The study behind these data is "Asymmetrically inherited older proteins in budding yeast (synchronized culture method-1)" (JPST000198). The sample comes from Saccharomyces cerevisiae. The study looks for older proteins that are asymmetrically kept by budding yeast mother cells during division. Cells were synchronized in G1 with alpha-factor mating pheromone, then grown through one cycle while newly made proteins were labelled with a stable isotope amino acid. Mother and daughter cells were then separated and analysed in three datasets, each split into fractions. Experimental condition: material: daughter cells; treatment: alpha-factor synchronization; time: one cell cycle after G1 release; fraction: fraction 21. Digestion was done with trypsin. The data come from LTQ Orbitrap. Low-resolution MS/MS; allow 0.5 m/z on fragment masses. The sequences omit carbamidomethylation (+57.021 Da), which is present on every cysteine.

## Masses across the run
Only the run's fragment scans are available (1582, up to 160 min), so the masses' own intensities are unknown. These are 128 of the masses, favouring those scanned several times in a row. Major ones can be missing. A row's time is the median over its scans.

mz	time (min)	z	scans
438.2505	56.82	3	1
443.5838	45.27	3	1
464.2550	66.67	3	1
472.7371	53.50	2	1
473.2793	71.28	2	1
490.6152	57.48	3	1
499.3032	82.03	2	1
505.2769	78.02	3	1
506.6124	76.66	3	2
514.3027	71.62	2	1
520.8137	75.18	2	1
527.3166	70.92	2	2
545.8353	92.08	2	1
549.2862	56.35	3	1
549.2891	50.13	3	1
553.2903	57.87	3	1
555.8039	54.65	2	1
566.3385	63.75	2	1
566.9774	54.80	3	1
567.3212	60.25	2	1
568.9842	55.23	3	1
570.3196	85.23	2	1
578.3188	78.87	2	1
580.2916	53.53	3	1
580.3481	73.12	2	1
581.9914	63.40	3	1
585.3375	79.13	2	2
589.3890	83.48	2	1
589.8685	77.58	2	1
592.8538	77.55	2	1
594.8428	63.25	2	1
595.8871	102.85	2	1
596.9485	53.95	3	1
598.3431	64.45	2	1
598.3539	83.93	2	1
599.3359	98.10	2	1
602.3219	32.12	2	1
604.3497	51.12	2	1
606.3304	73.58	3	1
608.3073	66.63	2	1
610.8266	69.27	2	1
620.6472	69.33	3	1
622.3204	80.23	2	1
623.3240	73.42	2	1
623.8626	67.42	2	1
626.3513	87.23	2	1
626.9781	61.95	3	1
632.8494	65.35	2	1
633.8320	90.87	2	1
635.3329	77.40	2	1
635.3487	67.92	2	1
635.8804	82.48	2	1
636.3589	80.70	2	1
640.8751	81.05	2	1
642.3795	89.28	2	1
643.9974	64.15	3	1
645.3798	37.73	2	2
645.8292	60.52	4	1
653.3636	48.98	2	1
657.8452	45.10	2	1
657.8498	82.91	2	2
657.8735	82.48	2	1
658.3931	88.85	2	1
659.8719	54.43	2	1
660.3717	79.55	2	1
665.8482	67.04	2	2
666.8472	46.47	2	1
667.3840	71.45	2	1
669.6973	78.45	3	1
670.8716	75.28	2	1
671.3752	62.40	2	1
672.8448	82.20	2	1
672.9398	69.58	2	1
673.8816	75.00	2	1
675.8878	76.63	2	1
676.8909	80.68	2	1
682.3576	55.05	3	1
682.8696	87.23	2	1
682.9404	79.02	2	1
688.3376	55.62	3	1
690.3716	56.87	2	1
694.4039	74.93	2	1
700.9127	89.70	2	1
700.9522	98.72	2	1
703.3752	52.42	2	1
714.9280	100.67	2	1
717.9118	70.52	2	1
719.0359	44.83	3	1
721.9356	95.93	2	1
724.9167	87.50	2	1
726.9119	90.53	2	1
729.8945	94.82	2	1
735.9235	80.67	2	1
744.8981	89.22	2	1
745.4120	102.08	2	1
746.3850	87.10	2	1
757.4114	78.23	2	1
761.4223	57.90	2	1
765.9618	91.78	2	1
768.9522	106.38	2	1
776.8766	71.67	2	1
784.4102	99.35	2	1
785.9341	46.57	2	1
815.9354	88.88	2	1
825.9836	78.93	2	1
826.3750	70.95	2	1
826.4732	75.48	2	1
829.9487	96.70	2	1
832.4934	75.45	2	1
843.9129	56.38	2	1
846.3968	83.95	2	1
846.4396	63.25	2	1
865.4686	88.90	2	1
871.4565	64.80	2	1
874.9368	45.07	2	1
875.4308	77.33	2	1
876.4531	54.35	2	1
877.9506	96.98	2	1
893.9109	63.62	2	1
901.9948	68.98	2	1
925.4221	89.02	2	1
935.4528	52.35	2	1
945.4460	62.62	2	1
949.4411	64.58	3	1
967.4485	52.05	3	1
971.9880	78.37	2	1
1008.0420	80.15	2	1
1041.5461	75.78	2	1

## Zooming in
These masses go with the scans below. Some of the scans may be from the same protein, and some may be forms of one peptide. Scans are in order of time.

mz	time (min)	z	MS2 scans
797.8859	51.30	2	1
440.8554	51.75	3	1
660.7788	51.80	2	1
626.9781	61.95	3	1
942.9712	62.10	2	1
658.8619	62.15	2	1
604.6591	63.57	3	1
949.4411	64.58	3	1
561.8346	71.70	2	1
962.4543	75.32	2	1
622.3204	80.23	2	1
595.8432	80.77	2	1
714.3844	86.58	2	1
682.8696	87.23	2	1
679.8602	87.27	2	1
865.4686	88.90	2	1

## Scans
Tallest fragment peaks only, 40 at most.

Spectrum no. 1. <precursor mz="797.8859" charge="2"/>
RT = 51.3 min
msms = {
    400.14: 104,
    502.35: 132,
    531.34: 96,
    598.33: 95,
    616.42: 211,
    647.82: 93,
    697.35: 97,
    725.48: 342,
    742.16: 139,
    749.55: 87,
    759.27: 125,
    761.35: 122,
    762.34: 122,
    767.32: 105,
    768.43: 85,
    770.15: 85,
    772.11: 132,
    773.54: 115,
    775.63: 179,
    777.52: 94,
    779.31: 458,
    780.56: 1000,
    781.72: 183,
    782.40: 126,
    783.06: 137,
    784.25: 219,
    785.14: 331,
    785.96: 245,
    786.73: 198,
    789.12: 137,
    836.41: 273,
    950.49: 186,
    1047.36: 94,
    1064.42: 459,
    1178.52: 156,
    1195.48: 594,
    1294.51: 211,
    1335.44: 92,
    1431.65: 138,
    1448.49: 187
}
Annotation: 502.35 -> y4 | 616.42 -> y5 | 779.31 -> y6 | 836.41 -> y7 | 950.49 -> y8 | 1064.42 -> y9 | 1195.48 -> y10 | 1294.51 -> y11 | 647.82 -> y11 2+ | 697.35 -> y12 2+ | 400.14 -> b4 | 531.34 -> b5 | 759.27 -> b7 | 1335.44 -> b12 | 1448.49 -> b13 | 761.35 -> y6-H2O | 1047.36 -> y9-NH3 | 1178.52 -> y10-NH3 | 742.16 -> b7-NH3 | 1431.65 -> b13-NH3 | 598.33 -> y5-H2O or y10 2+ | 789.12 -> parent-H2O 2+
Hits:
1. SNVVMNNGYNNQIK, high

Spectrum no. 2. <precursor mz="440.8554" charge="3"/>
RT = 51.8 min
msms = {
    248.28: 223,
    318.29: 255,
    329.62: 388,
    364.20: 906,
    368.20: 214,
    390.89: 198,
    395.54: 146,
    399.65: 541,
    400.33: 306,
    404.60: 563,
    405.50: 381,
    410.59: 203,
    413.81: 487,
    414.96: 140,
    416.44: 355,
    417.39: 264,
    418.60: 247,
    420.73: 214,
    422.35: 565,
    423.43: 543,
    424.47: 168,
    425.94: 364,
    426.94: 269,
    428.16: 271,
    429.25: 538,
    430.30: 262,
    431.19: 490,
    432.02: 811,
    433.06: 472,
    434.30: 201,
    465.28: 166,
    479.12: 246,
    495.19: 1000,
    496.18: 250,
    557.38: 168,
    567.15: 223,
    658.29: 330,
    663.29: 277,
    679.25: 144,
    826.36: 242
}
Annotation: 364.20 -> y3 | 495.19 -> y4 | 248.28 -> y4 2+ | 658.29 -> y5 | 329.62 -> y5 2+ | 429.25 -> b4 | 663.29 -> b6 | 826.36 -> b7 | 413.81 -> b7 2+ | 479.12 -> b8 2+ | 496.18 -> y4 M+1
Hits:
1. FGHSSFYMGCK, fairly high

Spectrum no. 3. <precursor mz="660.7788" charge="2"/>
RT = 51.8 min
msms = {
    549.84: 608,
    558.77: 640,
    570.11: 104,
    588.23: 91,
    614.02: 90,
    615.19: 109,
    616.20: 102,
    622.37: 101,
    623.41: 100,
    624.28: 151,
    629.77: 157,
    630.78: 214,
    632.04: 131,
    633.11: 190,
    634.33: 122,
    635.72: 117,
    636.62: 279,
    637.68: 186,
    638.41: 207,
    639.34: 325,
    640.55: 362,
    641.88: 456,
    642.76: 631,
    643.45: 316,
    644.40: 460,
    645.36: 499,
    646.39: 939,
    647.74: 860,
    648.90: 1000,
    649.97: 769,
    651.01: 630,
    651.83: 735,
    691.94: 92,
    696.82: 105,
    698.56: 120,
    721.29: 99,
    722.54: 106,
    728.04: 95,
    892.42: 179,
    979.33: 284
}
Annotation: 892.42 -> y7 | 979.33 -> y8 | 558.77 -> y9 2+ | 651.83 -> parent-H2O 2+
Hits:
1. FGHSSFYMGCK, fairly high

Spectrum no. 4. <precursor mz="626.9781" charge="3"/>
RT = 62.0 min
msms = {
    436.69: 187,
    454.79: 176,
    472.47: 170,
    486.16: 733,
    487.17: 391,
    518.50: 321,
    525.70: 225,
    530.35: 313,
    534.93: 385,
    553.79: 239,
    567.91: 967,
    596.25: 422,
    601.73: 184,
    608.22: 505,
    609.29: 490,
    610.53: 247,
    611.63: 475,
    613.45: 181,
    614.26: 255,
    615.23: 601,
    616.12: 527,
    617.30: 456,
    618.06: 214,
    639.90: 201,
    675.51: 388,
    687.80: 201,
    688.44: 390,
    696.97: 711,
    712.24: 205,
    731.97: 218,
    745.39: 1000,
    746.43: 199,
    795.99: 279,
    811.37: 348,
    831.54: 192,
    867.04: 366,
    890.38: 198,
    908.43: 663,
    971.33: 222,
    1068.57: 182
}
Annotation: 530.35 -> y5 | 688.44 -> y7 | 745.39 -> y8 | 908.43 -> y9 | 454.79 -> y9 2+ | 1068.57 -> y10 | 534.93 -> y10 2+ | 696.97 -> y13 2+ | 712.24 -> b6 | 811.37 -> b7 | 971.33 -> b8 | 486.16 -> b8 2+ | 567.91 -> b9 2+ | 596.25 -> b10 2+ | 639.90 -> b11 2+ | 675.51 -> b12 2+ | 731.97 -> b13 2+ | 795.99 -> b14 2+ | 831.54 -> b15 2+ | 867.04 -> b16 2+ | 525.70 -> y10-H2O 2+ | 687.80 -> y13-H2O 2+
Hits:
1. YSHVPQVCYGSALQAAK, high

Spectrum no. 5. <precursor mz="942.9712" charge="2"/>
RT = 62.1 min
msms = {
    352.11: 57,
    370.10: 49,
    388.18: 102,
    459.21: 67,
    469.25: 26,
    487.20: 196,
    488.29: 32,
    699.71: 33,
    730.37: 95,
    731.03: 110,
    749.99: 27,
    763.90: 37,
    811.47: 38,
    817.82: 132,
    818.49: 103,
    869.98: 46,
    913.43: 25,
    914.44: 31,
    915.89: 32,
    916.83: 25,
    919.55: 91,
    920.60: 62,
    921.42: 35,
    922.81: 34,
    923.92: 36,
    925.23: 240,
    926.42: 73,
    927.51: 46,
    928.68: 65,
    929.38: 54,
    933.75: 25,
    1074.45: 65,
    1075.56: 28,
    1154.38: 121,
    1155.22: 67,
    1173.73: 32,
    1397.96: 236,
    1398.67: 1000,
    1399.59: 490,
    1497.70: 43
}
Against scan 4, the neutral mass is about 6.02 Da heavier. The peaks in common include that scan's b7. Moved by the same mass: scan 4's y9 to 914.44, y10 to 1074.45.
Annotation: 914.44 -> y9 | 1074.45 -> y10 | 1398.67 -> y13 | 1497.70 -> y14 | 817.82 -> y15 2+ | 388.18 -> b3 | 487.20 -> b4 | 811.47 -> b7 | 370.10 -> b3-H2O | 469.25 -> b4-H2O | 459.21 -> a4 | 488.29 -> b4 M+1 | 1075.56 -> y10 M+1 | 1399.59 -> y13 M+1
Hits:
1. YSHVPQVCYGSALQAAK[Label:13C(6)], fairly high

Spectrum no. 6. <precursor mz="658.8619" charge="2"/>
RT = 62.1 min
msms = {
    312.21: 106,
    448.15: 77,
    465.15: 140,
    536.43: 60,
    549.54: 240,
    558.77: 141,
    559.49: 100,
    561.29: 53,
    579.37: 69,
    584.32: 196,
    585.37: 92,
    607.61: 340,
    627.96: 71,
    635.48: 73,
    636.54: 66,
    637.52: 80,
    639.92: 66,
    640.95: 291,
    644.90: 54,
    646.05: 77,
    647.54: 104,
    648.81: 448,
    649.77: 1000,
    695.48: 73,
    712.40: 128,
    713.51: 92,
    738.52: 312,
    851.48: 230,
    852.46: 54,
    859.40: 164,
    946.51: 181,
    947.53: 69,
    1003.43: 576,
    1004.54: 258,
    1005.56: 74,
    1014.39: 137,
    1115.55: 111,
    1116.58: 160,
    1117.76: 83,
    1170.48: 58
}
Annotation: 465.15 -> y5 | 536.43 -> y6 | 637.52 -> y7 | 738.52 -> y8 | 851.48 -> y9 | 1014.39 -> y10 | 1115.55 -> y11 | 558.77 -> y11 2+ | 579.37 -> b5 | 561.29 -> b5-H2O | 649.77 -> parent-H2O 2+
Hits:
1. SNTYITTAGAALK[Label:13C(6)], high

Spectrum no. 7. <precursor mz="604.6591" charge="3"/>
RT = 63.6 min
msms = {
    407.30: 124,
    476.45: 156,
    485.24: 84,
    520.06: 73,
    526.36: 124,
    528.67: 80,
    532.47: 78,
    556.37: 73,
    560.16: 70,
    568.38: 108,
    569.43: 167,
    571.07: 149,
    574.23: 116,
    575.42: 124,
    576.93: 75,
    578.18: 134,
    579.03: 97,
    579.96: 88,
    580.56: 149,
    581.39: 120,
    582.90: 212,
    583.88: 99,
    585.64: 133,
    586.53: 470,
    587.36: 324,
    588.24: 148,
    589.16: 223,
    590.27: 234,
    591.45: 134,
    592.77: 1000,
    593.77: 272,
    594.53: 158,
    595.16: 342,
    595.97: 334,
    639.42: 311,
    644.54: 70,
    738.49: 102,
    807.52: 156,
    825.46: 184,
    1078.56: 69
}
Annotation: 526.36 -> y4 | 639.42 -> y5 | 738.49 -> y6 | 825.46 -> y7 | 571.07 -> y15 3+ | 485.24 -> b9-H2O 2+ | 528.67 -> b10-H2O 2+ | 807.52 -> y14 2+ or y7-H2O
Hits:
1. TPYVHSNSTSVILPYK[Label:13C(6)], medium

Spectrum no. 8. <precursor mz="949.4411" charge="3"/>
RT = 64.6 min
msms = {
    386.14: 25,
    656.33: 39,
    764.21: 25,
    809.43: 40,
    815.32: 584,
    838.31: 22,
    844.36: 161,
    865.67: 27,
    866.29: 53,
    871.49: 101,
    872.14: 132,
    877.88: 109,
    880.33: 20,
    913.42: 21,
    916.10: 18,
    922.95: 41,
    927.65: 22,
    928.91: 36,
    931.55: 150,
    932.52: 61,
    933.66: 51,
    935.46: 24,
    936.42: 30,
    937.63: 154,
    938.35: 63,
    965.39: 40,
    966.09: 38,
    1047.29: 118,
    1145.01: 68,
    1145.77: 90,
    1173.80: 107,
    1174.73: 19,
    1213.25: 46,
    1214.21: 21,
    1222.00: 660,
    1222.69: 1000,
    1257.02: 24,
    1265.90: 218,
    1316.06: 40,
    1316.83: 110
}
Annotation: 656.33 -> y5 | 871.49 -> y7 | 965.39 -> y16 2+ | 1047.29 -> y17 2+ | 1173.80 -> y20 2+ | 1222.00 -> y21 2+ | 815.32 -> y21 3+ | 1265.90 -> y22 2+ | 844.36 -> y22 3+ | 1316.06 -> y23 2+ | 877.88 -> y23 3+ | 1213.25 -> y21-H2O 2+ | 386.14 -> b4-H2O
Hits:
1. TNTSPGPVYGNVCRPFLDNTPSHCR, fairly high

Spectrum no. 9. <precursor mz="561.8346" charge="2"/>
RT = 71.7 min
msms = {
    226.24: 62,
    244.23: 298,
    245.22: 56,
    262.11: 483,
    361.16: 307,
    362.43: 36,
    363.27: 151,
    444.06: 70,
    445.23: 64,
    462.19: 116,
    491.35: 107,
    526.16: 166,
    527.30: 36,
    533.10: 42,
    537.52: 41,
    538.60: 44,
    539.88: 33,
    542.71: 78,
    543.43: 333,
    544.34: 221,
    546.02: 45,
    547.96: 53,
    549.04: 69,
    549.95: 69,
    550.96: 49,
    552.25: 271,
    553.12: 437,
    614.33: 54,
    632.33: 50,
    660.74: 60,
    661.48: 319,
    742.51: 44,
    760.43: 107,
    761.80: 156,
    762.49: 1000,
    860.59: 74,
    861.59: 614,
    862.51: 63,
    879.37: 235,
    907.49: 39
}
Annotation: 363.27 -> y3 | 491.35 -> y4 | 661.48 -> y6 | 762.49 -> y7 | 861.59 -> y8 | 262.11 -> b2 | 361.16 -> b3 | 462.19 -> b4 | 632.33 -> b6 | 760.43 -> b7 | 244.23 -> b2-H2O | 614.33 -> b6-H2O | 742.51 -> b7-H2O | 553.12 -> parent-H2O 2+ | 862.51 -> y8 M+1
Hits:
1. FNVTVAQLPK[Label:13C(6)], high

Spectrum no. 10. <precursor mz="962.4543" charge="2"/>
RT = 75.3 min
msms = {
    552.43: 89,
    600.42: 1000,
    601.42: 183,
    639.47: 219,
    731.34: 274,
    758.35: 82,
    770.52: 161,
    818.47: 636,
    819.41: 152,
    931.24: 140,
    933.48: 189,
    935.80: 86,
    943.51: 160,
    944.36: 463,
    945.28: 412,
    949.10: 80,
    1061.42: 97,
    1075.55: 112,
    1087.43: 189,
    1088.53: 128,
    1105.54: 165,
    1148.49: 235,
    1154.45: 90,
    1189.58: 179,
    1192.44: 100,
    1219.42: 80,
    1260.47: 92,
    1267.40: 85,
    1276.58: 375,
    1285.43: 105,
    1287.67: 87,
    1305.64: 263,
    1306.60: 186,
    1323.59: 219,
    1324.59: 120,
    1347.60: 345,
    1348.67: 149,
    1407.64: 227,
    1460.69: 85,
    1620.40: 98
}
Annotation: 552.43 -> y5 | 639.47 -> y6 | 770.52 -> y7 | 933.48 -> y8 | 1061.42 -> y9 | 1148.49 -> y10 | 1219.42 -> y11 | 1276.58 -> y12 | 1407.64 -> y13 | 1154.45 -> b11 | 1285.43 -> b12 | 758.35 -> b8-H2O
Hits:
1. TNSTIMGASQYMSSNGLR[Label:13C(6)], high

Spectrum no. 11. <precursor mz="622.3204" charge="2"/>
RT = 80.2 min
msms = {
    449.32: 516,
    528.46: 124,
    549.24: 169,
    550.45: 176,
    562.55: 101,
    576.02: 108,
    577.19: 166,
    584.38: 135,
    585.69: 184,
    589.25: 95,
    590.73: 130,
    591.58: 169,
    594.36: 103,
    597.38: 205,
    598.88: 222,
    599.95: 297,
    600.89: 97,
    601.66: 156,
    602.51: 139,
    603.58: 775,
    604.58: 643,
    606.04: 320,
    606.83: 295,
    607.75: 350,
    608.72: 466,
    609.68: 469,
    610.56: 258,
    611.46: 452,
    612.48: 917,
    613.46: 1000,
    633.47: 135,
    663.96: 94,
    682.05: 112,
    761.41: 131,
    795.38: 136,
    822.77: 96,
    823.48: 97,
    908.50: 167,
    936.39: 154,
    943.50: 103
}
Annotation: 449.32 -> y4 | 562.55 -> y5 | 633.47 -> y6 | 761.41 -> y7 | 908.50 -> y8 | 528.46 -> y9 2+ | 611.46 -> b5 | 795.38 -> b7 | 594.36 -> b5-NH3 | 613.46 -> parent-H2O 2+
Hits:
1. STFFQAITNSK, high

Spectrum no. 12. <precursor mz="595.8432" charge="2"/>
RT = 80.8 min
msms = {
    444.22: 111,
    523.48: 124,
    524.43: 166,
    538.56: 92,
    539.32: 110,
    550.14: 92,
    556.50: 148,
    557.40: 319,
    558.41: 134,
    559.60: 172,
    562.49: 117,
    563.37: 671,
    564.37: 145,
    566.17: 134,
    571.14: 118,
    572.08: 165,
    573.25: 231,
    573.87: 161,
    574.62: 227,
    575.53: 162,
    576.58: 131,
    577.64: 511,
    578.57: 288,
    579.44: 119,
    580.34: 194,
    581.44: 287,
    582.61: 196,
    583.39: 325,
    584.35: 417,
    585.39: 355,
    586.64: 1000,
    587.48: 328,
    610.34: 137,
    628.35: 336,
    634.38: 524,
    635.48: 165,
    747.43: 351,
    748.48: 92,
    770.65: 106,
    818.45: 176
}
Annotation: 563.37 -> y5 | 634.38 -> y6 | 747.43 -> y7 | 818.45 -> y8 | 444.22 -> b5 | 557.40 -> b6 | 628.35 -> b7 | 539.32 -> b6-H2O | 610.34 -> b7-H2O | 586.64 -> parent-H2O 2+ | 558.41 -> b6 M+1 | 564.37 -> y5 M+1 | 635.48 -> y6 M+1 | 748.48 -> y7 M+1
Hits:
1. STLAALAPAFTK, fairly high

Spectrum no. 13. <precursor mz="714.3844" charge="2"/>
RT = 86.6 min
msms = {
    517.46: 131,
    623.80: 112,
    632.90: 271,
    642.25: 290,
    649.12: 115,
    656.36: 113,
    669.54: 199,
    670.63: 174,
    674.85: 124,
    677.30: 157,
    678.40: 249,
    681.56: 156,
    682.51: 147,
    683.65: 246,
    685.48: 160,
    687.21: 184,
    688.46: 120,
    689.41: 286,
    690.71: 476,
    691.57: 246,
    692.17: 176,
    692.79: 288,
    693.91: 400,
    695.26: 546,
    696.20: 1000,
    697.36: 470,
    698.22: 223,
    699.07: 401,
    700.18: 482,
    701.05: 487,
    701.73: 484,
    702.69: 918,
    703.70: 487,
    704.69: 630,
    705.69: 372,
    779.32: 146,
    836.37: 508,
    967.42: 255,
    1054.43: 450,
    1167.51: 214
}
Annotation: 517.46 -> y5 | 779.32 -> y7 | 836.37 -> y8 | 967.42 -> y9 | 1054.43 -> y10 | 1167.51 -> y11 | 632.90 -> y12 2+ | 649.12 -> b6
Hits:
1. YPLSMGYVGVITK, fairly high

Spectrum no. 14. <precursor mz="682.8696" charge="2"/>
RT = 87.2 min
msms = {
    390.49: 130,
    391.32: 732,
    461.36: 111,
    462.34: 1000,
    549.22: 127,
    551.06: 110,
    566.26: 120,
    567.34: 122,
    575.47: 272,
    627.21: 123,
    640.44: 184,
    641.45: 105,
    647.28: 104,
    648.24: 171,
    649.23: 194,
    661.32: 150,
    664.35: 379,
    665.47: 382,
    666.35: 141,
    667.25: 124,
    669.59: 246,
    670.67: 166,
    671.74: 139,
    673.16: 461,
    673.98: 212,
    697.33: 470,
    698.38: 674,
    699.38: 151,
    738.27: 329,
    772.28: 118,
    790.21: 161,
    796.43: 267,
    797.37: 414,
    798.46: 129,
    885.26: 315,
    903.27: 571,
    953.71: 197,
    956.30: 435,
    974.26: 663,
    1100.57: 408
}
Annotation: 391.32 -> y3 | 462.34 -> y4 | 575.47 -> y5 | 738.27 -> y6 | 953.71 -> y8 | 1100.57 -> y9 | 551.06 -> y9 2+ | 627.21 -> b5 | 790.21 -> b6 | 903.27 -> b7 | 974.26 -> b8 | 772.28 -> b6-H2O
Hits:
1. TYFSQYIAPLR[Label:13C(6)], high

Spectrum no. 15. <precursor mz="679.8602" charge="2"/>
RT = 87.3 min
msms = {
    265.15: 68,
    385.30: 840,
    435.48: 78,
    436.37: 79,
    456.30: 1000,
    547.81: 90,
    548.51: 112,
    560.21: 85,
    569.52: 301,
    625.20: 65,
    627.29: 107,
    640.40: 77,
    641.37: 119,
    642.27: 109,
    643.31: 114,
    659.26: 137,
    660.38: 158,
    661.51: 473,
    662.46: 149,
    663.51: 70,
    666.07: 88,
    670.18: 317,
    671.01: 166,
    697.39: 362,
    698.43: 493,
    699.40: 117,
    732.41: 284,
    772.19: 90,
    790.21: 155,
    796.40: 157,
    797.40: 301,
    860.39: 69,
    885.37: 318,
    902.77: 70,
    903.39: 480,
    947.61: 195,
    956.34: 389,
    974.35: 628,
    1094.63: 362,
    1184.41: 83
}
Against scan 14, this peptide measures about 6.02 Da lighter. Recurring here: scan 14's b5, b6, b7 and b8. Shifted by that mass: scan 14's y3 to 385.30, y4 to 456.30, y5 to 569.52, y6 to 732.41, y8 to 947.61.
Annotation: 385.30 -> y3 | 456.30 -> y4 | 569.52 -> y5 | 732.41 -> y6 | 860.39 -> y7 | 947.61 -> y8 | 1094.63 -> y9 | 547.81 -> y9 2+ | 265.15 -> b2 | 627.29 -> b5 | 790.21 -> b6 | 903.39 -> b7 | 974.35 -> b8 | 885.37 -> b7-H2O
Hits:
1. TYFSQYIAPLR, high

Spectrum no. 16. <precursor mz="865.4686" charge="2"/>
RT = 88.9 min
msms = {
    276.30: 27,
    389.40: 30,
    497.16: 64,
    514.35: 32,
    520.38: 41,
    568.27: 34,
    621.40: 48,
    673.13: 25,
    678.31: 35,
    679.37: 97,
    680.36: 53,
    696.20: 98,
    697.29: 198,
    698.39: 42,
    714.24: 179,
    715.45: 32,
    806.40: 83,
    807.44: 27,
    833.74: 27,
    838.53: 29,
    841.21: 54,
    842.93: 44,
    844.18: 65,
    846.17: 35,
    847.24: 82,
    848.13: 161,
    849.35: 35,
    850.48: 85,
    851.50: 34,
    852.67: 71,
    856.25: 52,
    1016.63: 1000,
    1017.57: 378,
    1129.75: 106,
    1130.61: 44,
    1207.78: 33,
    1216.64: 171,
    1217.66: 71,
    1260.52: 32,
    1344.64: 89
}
Annotation: 276.30 -> y2 | 389.40 -> y3 | 520.38 -> y4 | 621.40 -> y5 | 806.40 -> y7 | 1016.63 -> y9 | 1129.75 -> y10 | 1216.64 -> y11 | 1344.64 -> y12 | 673.13 -> y12 2+ | 514.35 -> b5 | 714.24 -> b7 | 497.16 -> b5-NH3 | 696.20 -> b7-H2O | 697.29 -> b7-NH3 | 698.39 -> b7-NH3 M+1 | 807.44 -> y7 M+1 | 1017.57 -> y9 M+1 | 1130.61 -> y10 M+1 | 1217.66 -> y11 M+1
Hits:
1. SNLAQSLPINATMITR, high

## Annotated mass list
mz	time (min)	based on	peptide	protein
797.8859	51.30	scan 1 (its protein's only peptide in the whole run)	SNVVMNNGYNNQIK	TRS65 (rests on one peptide)
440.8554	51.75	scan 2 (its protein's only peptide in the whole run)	FGHSSFYMGCK	YBR137W (rests on one peptide)
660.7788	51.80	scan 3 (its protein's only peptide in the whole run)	FGHSSFYMGCK	YBR137W (rests on one peptide)
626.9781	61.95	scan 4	YSHVPQVCYGSALQAAK	SFB3
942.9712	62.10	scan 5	YSHVPQVCYGSALQAAK[Label:13C(6)]	SFB3
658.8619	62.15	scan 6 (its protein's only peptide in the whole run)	SNTYITTAGAALK[Label:13C(6)]	YNL247W (rests on one peptide)
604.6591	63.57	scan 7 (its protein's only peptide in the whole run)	TPYVHSNSTSVILPYK[Label:13C(6)] (uncertain)	SBE2, if the peptide is right (rests on one peptide)
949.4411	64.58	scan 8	TNTSPGPVYGNVCRPFLDNTPSHCR	ALO1
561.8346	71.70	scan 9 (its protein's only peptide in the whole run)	FNVTVAQLPK[Label:13C(6)]	CHO1 (rests on one peptide)
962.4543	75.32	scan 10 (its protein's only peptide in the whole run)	TNSTIMGASQYMSSNGLR[Label:13C(6)]	NGR1 (rests on one peptide)
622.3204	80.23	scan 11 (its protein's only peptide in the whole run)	STFFQAITNSK	YLF2 (rests on one peptide)
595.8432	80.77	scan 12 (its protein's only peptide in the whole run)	STLAALAPAFTK	ESC1 (rests on one peptide)
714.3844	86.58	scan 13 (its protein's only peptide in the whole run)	YPLSMGYVGVITK	MGM1 (rests on one peptide)
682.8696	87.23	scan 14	TYFSQYIAPLR[Label:13C(6)]	RPG1
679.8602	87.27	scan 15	TYFSQYIAPLR	RPG1
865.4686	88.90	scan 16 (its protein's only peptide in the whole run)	SNLAQSLPINATMITR	YOR022C (rests on one peptide)